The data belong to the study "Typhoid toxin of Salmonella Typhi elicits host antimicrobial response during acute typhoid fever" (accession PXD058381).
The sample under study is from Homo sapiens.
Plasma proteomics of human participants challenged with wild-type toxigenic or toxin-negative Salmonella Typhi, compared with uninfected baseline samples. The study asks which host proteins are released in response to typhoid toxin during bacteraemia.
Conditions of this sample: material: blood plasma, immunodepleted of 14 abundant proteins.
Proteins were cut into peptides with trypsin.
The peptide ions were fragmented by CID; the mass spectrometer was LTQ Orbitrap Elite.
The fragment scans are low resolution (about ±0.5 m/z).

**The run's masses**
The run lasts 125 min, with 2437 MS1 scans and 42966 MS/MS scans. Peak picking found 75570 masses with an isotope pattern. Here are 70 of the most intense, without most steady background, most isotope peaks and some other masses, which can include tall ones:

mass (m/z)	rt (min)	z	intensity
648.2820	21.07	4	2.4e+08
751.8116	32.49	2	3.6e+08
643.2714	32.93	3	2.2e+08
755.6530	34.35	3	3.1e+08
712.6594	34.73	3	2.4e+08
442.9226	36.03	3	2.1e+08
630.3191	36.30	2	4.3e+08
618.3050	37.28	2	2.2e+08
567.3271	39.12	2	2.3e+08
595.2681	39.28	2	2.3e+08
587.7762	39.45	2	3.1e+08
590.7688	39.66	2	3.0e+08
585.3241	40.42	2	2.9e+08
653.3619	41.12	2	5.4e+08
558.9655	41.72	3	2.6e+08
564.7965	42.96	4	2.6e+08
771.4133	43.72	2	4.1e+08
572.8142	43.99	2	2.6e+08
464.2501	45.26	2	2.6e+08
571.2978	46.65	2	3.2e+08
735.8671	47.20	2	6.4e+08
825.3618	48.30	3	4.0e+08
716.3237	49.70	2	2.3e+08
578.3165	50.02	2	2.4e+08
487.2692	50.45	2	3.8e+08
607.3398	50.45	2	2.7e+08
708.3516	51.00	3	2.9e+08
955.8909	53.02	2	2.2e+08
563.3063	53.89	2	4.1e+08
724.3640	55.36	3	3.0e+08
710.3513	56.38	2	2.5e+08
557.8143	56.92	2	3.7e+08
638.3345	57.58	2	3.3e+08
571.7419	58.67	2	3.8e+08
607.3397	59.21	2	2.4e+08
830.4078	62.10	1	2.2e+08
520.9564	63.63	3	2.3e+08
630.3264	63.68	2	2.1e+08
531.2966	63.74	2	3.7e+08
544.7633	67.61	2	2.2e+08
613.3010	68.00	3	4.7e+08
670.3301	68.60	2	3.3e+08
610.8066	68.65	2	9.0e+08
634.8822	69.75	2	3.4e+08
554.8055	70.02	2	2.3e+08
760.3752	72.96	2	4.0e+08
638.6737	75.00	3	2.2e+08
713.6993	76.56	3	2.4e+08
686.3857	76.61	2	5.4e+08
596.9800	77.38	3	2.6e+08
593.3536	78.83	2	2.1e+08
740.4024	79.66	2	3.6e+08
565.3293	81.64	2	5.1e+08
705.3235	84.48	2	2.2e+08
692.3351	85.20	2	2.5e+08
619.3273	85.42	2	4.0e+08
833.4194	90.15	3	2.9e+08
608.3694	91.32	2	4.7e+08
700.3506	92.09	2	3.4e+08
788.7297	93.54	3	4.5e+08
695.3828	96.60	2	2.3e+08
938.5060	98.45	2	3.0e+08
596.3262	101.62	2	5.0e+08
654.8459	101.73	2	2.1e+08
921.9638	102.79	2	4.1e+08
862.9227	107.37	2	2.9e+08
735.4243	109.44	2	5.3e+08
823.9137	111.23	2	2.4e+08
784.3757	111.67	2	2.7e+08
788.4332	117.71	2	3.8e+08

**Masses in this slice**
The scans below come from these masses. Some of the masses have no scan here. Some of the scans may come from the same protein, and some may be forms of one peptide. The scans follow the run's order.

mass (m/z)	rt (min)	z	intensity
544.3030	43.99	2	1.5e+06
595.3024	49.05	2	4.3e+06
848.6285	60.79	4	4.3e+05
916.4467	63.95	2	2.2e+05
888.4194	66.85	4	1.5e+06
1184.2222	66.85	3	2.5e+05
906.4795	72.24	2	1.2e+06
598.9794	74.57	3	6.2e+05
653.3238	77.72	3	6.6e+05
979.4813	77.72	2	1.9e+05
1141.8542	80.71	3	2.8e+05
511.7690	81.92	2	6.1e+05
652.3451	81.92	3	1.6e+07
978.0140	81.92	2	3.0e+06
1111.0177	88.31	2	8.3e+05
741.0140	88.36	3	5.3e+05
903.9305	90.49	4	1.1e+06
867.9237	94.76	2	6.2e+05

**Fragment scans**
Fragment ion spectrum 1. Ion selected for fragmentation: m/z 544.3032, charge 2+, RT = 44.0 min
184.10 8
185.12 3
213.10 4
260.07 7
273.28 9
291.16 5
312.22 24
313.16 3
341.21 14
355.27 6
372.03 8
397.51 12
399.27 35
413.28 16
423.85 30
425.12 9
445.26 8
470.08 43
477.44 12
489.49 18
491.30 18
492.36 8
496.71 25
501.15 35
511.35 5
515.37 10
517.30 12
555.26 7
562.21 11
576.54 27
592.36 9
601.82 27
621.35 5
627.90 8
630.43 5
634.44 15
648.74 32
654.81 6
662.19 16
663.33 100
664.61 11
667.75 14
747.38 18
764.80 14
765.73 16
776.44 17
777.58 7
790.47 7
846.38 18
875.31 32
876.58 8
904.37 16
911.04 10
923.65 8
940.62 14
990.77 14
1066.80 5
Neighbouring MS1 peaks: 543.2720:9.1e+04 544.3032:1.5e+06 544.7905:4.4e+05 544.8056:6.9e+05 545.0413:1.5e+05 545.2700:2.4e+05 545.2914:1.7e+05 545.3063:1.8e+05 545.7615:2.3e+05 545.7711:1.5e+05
Sequences that fit:
* PDVLTATVSGK, secure
Peaks accounted for: y7 at 663.33, b3 at 312.22, y5 at 491.30, y8 at 776.44, y6 at 562.21, b4 at 425.12, y8 M+1 at 777.58, y3 at 291.16, b2 at 213.10

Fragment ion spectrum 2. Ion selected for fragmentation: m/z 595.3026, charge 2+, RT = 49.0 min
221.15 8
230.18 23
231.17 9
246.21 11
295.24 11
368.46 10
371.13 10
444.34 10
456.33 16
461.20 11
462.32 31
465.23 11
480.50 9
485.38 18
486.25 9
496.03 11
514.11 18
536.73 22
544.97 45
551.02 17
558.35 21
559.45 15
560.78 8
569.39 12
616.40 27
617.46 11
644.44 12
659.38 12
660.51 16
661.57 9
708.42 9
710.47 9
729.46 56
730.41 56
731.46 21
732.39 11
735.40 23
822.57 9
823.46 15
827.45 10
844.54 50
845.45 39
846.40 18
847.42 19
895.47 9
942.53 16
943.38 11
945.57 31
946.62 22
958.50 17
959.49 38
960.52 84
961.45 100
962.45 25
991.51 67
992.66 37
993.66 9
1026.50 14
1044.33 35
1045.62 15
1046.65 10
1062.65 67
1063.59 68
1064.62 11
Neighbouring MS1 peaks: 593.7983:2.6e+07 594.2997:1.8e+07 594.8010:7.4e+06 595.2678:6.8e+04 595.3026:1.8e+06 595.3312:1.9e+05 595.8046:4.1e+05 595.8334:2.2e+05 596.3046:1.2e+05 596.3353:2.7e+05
Sequences that fit: unknown

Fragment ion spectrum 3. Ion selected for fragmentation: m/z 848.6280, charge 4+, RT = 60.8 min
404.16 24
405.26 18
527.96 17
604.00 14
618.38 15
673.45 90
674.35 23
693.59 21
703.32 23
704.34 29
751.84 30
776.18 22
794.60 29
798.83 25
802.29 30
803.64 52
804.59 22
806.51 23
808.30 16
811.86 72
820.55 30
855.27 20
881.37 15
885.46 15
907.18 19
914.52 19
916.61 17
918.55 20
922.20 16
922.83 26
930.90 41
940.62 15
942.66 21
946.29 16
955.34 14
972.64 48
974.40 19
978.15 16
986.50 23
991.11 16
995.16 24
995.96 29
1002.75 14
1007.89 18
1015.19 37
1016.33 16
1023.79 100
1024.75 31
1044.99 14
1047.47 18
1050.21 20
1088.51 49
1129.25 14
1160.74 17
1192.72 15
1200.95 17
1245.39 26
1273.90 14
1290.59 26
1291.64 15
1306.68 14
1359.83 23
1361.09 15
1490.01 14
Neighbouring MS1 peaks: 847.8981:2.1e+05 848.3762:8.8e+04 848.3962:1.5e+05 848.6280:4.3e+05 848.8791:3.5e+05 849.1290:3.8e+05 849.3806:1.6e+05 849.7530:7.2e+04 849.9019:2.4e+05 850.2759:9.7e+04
Sequences that fit:
* GGGQAANALAFGNSWQEETRPGC(+57.02)GATEPGDC(+57.02)PK as its M+1 isotope, favoured
Peaks accounted for: b20^2 at 1023.79, y6 or y13^2 at 673.45, y22^3 at 811.86, y17^2 at 930.90, y7 at 802.29, y23^2 at 1290.59, y3 at 404.16, y18^2 at 995.16, b27^2 at 1359.83, y9 at 974.40

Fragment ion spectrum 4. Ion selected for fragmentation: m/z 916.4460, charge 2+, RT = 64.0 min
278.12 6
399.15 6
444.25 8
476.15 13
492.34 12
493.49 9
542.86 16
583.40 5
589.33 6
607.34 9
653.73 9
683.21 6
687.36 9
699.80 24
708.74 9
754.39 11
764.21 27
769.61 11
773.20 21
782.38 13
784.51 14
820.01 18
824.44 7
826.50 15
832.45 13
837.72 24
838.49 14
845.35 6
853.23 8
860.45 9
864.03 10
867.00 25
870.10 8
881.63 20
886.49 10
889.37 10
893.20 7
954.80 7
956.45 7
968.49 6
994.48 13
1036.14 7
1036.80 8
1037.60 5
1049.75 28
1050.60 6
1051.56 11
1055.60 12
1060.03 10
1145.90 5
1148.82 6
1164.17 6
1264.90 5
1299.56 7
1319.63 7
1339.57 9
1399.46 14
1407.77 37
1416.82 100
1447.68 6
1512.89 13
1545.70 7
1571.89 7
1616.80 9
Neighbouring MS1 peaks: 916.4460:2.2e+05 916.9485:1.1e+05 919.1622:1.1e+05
Sequences that fit:
* ASQHGSDVVIETDFGLR as its M+1 isotope, favoured
* ASQHGSDVVIETDFGLR(+0.98), outside chance
Peaks accounted for (best match): y13 at 1407.77, y9 at 1049.75, y14^2 at 773.20, b9 at 881.63, y8^2 at 476.15, b8 at 782.38, b10 at 994.48, y4 at 492.34, a8 at 754.39, b13 at 1339.57, y5 at 607.34, y5-H2O at 589.33, y9 M+1 at 1050.60, b7 at 683.21, y10 at 1148.82

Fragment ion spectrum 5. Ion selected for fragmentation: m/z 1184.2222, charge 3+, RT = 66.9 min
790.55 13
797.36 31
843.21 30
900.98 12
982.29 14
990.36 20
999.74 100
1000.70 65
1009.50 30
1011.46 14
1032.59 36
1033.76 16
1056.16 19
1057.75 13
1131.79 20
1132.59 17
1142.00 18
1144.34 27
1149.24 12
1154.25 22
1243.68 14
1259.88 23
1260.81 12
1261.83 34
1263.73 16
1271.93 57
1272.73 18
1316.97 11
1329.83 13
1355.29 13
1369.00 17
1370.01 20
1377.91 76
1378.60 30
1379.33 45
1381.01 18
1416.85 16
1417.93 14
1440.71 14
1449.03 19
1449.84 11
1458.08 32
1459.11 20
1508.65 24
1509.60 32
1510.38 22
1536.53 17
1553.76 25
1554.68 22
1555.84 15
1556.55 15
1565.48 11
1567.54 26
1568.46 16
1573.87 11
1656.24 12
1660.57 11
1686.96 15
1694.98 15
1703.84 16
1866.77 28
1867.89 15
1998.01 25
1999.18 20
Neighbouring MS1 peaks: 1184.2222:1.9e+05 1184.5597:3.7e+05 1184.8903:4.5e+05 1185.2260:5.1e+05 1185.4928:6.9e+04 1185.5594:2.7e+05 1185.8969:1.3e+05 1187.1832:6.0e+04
Sequences that fit:
* KIYMTC(+57.02)PDC(+57.02)PSSIPTDSSNHQVLEAATESLAK, secure
Peaks accounted for: y19^2 at 999.74, y26^2 at 1377.91, y24^2 at 1271.93, y10 at 1032.59, y27^2 at 1458.08, b6 at 797.36, b8 at 1009.50, y16^2 at 843.21, b16 at 1866.77, b28^2 at 1567.54, b13 at 1553.76, y19 at 1998.01, y28^2 at 1508.65, y12 or b22^2 at 1259.88, b13 M+1 at 1554.68, y19 M+1 at 1999.18, y11 at 1131.79, y20^2 at 1056.16, b24^2 at 1381.01, y10 M+1 at 1033.76, b25^2 at 1416.85, b16 M+1 at 1867.89, b12 at 1440.71, y8 at 790.55, y29^2 at 1573.87, b23^2 at 1316.97

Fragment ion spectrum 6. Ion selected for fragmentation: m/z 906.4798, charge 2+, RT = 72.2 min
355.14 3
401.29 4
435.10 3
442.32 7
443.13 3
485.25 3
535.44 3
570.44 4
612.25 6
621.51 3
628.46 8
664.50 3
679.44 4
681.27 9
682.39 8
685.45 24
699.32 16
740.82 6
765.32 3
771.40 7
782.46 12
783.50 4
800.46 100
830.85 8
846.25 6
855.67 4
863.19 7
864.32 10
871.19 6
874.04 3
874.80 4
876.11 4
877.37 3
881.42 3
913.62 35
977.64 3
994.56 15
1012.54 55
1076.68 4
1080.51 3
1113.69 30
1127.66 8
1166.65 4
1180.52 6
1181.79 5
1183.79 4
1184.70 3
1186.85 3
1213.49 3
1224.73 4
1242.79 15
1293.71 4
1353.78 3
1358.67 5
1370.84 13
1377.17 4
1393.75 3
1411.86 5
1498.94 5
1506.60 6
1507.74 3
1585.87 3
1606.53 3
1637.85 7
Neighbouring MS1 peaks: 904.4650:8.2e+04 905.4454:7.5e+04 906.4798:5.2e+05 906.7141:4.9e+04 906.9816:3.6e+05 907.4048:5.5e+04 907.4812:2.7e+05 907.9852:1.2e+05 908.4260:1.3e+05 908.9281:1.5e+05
Sequences that fit:
* SPEQQETVLDGNLIIR, secure
Peaks accounted for: y7 at 800.46, b9 or y9 at 1012.54, y8 at 913.62, y10 at 1113.69, y6 at 685.45, b6 at 699.32, b9-H2O at 994.56, y11 at 1242.79, y12 at 1370.84, y7-H2O or b7-H2O at 782.46, b6-H2O at 681.27, y5 at 628.46, b10 at 1127.66, b15 at 1637.85, b4 at 442.32, y15^2 at 863.19, y13 at 1498.94, y3 at 401.29, y11-H2O at 1224.73, b11-H2O at 1166.65, y12-NH3 at 1353.78, b8-H2O at 881.42, b13-H2O at 1393.75

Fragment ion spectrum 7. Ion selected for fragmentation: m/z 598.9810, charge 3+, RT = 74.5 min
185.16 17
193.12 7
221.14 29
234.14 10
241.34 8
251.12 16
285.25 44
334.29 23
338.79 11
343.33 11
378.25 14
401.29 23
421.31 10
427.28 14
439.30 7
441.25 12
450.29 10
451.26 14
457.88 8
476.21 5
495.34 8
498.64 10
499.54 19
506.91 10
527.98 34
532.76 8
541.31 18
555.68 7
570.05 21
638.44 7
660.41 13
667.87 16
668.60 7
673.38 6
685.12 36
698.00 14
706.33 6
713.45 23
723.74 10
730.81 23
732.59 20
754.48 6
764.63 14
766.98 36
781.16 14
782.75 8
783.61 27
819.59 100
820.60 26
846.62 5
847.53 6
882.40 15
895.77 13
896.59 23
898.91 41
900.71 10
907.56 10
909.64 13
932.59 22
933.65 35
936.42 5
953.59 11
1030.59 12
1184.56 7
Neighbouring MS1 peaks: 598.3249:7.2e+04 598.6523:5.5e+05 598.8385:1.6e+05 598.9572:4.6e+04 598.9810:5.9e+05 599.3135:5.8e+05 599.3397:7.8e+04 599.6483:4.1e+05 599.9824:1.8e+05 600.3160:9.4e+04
Sequences that fit: no peptide assigned

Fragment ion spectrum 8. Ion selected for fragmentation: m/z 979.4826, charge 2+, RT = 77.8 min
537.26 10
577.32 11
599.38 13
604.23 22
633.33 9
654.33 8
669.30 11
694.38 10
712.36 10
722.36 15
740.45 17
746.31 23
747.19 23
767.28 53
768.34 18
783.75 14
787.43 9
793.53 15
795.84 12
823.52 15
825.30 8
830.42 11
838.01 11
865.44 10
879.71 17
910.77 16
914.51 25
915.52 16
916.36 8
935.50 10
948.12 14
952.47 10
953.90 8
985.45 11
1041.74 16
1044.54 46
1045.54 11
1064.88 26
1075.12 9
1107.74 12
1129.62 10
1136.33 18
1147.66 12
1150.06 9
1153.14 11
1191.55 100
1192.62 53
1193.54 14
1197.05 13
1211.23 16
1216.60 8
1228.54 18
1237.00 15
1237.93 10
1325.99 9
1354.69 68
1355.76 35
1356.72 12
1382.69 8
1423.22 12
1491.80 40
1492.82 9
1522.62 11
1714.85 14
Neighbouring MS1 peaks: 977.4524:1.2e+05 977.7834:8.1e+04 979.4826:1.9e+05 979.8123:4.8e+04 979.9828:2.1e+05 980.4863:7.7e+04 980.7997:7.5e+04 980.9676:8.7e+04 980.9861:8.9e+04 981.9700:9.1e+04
Sequences that fit:
* GYFVHYFAPEGLTTMPK, secure
Peaks accounted for: y11 at 1191.55, y12 at 1354.69, y11 M+1 at 1192.62, b6 at 767.28, y10 at 1044.54, y13 at 1491.80, y12 M+1 at 1355.76, b7 at 914.51, y7 at 747.19, y13^2 at 746.31, b5 at 604.23, b6 M+1 at 768.34, b7 M+1 at 915.52, b15 at 1714.85, y14^2 at 795.84, y10 M+1 at 1045.54, y5 at 577.32, b8 at 985.45, y13 M+1 at 1492.82

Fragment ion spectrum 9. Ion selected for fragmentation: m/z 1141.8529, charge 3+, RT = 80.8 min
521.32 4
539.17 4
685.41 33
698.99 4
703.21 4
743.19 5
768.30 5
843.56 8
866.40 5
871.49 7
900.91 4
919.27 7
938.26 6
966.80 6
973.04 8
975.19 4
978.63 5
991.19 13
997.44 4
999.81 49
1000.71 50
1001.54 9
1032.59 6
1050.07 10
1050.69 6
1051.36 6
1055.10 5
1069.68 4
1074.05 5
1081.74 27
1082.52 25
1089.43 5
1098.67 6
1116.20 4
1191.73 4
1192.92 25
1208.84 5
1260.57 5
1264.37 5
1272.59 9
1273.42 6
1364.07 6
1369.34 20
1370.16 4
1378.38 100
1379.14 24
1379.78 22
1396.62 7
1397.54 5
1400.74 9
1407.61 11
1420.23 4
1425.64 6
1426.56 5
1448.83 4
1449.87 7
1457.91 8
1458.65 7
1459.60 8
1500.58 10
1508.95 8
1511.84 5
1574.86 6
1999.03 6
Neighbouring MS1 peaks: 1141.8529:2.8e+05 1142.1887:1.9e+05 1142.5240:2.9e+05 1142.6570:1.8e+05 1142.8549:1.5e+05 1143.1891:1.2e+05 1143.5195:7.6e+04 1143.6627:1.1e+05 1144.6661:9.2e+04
Against scan 5, the neutral mass is about 127.11 Da lighter. The peaks in common include scan 5's y10, y16^2, y19^2, y26^2 and y28^2.
Sequences that fit:
* IYMTC(+57.02)PDC(+57.02)PSSIPTDSSNHQ(+0.98)VLEAATESLAK, uncertain
* IYMTC(+57.02)PDC(+57.02)PSSIPTDSSN(+0.98)HQVLEAATESLAK, outside chance
Peaks accounted for (best match): y26^2 at 1378.38, y19^2 at 999.81, b25-H2O^2 or y13-H2O at 1379.78, y26-H2O^2 at 1369.34, y19-H2O^2 at 991.19, b12-H2O at 1407.61, y29^3 at 1050.07, y24^2 at 1272.59, y16^2 at 843.56, y28^2 at 1508.95, b12 at 1425.64, y19 at 1999.03, y10 at 1032.59, b12 M+1 at 1426.56, y12 at 1260.57, y14 at 1511.84, y17^2 at 900.91

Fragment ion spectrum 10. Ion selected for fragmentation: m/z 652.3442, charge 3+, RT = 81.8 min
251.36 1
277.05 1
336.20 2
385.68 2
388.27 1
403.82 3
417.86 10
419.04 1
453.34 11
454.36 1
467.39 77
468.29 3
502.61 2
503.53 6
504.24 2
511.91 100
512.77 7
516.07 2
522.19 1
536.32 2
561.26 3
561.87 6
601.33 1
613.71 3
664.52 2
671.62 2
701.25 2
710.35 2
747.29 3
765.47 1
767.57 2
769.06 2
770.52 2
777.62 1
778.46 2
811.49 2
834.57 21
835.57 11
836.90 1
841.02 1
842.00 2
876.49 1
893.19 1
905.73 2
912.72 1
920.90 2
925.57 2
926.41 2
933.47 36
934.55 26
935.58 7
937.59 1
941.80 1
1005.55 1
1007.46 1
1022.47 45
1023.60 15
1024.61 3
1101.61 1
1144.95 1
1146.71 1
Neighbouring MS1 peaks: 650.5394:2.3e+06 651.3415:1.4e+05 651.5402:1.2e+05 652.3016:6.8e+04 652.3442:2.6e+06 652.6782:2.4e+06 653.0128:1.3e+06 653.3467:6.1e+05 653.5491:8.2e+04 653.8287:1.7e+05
Sequences that fit:
* YVRPGGGFVPNFQLFEK, secure
Peaks accounted for: y8^2 at 511.91, b9^2 at 467.39, y8 at 1022.47, b9 at 933.47, b9 M+1 at 934.55, b8 at 834.57, y8 M+1 at 1023.60, b8 M+1 at 835.57, b8^2 at 417.86, y9^2 at 561.26, y4 at 536.32, y6 at 811.49, b13^2 at 710.35, y7 at 925.57

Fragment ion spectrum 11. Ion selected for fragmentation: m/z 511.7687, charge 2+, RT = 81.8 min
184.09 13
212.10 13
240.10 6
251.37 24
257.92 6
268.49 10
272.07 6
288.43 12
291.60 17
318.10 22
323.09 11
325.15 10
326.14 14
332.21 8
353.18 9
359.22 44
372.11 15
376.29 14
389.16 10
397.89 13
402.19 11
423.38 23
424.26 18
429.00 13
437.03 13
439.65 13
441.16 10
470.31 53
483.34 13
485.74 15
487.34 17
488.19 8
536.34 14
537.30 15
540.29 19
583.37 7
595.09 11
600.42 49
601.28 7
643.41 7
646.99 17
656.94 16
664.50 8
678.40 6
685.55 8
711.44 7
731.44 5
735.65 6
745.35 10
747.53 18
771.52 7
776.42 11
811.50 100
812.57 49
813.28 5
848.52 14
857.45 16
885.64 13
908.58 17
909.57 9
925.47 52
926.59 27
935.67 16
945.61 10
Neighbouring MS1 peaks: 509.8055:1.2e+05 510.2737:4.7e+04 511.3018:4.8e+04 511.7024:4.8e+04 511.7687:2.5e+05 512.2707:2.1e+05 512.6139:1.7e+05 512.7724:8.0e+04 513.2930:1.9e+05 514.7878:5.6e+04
Relative to scan 10, the neutral mass is about 932.49 Da lighter. The two peak together, so the shorter may have broken off the longer in the ion source. Shared peaks include that scan's y4, y6 and y7.
Sequences that fit:
* PNFQLFEK, secure
Peaks accounted for: y6 at 811.50, b4-NH3 at 470.31, y7 at 925.47, b5 at 600.42, y6 M+1 at 812.57, b3 at 359.22, y7 M+1 at 926.59, y3 at 423.38, b6 at 747.53, y7-NH3 at 908.58, b4 at 487.34, a7 at 848.52, y4 at 536.34, b2 at 212.10, y7-NH3 M+1 at 909.57, y5 at 664.50, b5 M+1 at 601.28, b5-NH3 at 583.37

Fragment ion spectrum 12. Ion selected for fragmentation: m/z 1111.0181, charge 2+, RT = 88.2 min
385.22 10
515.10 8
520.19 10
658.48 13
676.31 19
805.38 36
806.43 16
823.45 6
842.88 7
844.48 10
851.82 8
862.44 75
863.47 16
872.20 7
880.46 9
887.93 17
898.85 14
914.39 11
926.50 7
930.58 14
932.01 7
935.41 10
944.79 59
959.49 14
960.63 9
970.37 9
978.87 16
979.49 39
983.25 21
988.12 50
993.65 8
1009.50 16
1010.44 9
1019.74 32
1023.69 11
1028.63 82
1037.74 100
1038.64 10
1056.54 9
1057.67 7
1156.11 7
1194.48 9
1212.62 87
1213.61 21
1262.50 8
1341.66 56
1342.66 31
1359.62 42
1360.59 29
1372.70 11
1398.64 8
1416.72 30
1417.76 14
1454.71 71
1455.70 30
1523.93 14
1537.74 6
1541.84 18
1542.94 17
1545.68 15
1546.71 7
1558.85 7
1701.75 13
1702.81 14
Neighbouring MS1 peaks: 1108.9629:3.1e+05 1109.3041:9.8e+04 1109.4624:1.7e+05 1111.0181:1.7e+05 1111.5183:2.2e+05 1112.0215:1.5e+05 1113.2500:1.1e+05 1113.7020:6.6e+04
Sequences that fit:
* RLDYQEGPPGVEISC(+57.02)WSVE, secure
Peaks accounted for: b18^2 at 1037.74, b11 at 1212.62, b7 at 862.44, b13 at 1454.71, b16^2 at 944.79, b12 at 1341.66, b17^2 at 988.12, y12 at 1359.62, b6 at 805.38, b12 M+1 at 1342.66, b13 M+1 at 1455.70, y13 at 1416.72, y12 M+1 at 1360.59, b11 M+1 at 1213.61, b5 at 676.31, b14 at 1541.84, b14 M+1 at 1542.94, y8 at 1009.50, b7 M+1 at 863.47, b6 M+1 at 806.43, y14 at 1545.68, b8 at 959.49, b15 M+1 at 1702.81, y13 M+1 at 1417.76, b15 at 1701.75, b5-H2O at 658.48, b3 at 385.22, b7-H2O at 844.48, y4 at 520.19, y8 M+1 at 1010.44, b8 M+1 at 960.63, y7 at 880.46, b9 at 1056.54, y13-H2O at 1398.64, y11 at 1262.50, y14 M+1 at 1546.71, b9 M+1 at 1057.67

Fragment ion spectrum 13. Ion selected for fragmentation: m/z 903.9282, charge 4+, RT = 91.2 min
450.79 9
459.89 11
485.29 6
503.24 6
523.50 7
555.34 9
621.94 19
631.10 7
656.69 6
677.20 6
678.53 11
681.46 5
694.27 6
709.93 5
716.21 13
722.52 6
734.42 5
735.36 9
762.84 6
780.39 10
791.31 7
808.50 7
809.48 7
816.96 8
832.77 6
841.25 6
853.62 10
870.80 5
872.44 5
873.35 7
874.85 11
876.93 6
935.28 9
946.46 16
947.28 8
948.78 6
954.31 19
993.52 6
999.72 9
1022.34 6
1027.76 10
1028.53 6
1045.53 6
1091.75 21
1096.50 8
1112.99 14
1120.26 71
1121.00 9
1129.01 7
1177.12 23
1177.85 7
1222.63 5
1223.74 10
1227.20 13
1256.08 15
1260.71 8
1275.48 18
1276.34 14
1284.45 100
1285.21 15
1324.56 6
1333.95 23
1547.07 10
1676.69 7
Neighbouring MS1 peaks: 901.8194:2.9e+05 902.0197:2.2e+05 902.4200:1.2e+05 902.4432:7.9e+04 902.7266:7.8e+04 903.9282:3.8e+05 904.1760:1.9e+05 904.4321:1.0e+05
Sequences that fit:
* DTDRFSSHVGGTLGQFYQEVLWGSPAASDDGRR as its M+1 isotope, uncertain
* DTDRFSSHVGGTLGQ(+0.98)FYQEVLWGSPAASDDGRR, outside chance
Peaks accounted for (best match): y24^2 at 1284.45, y20^2 at 1120.26, y25^2 at 1333.95, y19^2 at 1091.75, y17^2 at 954.31, b8 at 946.46, y23^2 at 1256.08, b20^2 at 1112.99, b14^2 at 716.21, y22^2 at 1227.20, b16^2 at 853.62, y18^2 at 1027.76, b17^2 or y26^3 at 935.28, b8 M+1 at 947.28, b12 at 1260.71, b9^2 at 523.50, y15^2 at 808.50, b7-H2O at 791.31, y4 at 503.24, b9 at 1045.53, y4-H2O at 485.29, y16^2 at 872.44

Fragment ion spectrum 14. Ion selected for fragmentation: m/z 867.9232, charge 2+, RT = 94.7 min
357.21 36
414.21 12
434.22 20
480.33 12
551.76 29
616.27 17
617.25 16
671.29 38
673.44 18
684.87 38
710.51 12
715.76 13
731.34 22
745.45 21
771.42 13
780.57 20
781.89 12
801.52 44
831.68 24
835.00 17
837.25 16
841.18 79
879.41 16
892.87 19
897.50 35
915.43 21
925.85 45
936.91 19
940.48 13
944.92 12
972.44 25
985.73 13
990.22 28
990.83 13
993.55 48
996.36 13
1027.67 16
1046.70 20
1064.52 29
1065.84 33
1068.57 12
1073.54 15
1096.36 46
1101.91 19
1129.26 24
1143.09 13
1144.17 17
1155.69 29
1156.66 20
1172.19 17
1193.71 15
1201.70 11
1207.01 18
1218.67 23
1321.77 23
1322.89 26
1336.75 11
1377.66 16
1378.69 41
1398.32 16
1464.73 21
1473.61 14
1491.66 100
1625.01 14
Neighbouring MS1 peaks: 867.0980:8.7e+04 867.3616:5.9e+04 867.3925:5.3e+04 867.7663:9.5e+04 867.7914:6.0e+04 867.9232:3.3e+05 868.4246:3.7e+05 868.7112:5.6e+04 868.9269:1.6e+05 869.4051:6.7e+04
Sequences that fit:
* (+27.99)-ANTVQEATFQMELPK, favoured
Peaks accounted for: b13 at 1491.66, y8 at 993.55, b12 at 1378.69, b6 at 671.29, y3 at 357.21, y9 at 1064.52, b9-H2O at 972.44, y11 at 1321.77, y6 at 745.45, y10 at 1193.71, b13-H2O at 1473.61, b4 at 414.21

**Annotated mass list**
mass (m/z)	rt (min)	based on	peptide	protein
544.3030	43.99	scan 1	PDVLTATVSGK	ITIH4
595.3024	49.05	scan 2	unassigned	-
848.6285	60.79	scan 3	GGGQAANALAFGNSWQEETRPGC(+57.02)GATEPGDC(+57.02)PK as its M+1 isotope (uncertain)	FCGBP, if the peptide is right
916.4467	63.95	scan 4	ASQHGSDVVIETDFGLR as its M+1 isotope (uncertain)	FCGBP, if the peptide is right
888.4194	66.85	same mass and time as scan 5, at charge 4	KIYMTC(+57.02)PDC(+57.02)PSSIPTDSSNHQVLEAATESLAK	FETUB
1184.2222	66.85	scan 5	KIYMTC(+57.02)PDC(+57.02)PSSIPTDSSNHQVLEAATESLAK	FETUB
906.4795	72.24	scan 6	SPEQQETVLDGNLIIR	ITIH4
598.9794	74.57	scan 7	unassigned	-
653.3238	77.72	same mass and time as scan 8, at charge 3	GYFVHYFAPEGLTTMPK	ITIH4
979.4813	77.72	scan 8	GYFVHYFAPEGLTTMPK	ITIH4
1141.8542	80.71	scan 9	IYMTC(+57.02)PDC(+57.02)PSSIPTDSSNHQ(+0.98)VLEAATESLAK (site uncertain)	FETUB
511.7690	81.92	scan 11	PNFQLFEK	GPX3
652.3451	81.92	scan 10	YVRPGGGFVPNFQLFEK	GPX3
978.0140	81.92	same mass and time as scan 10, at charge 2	YVRPGGGFVPNFQLFEK	GPX3
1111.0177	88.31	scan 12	RLDYQEGPPGVEISC(+57.02)WSVE	ITIH4
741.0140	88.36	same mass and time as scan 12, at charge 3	RLDYQEGPPGVEISC(+57.02)WSVE	ITIH4
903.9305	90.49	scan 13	DTDRFSSHVGGTLGQFYQEVLWGSPAASDDGRR as its M+1 isotope (only a guess)	ITIH4, if the peptide is right
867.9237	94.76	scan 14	(+27.99)-ANTVQEATFQMELPK (uncertain)	ITIH4, if the peptide is right

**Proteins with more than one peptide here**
- Scans 1, 6, 8 and 12: 4 peptides of Inter-alpha-trypsin inhibitor heavy chain H4 (ITIH4, Q14624). These scans cover residues 225-240, 257-273, 502-512 and 911-929 of its 930 residues. Scans 13 and 14 may belong here too.
- Scans 5 and 9: 2 peptides of Fetuin-B (FETUB, Q9UGM5). These scans cover residues 146-177 of its 382 residues.
- Scans 10 and 11: 2 peptides of Glutathione peroxidase 3 (GPX3, P22352). These scans cover residues 121-137 of its 226 residues.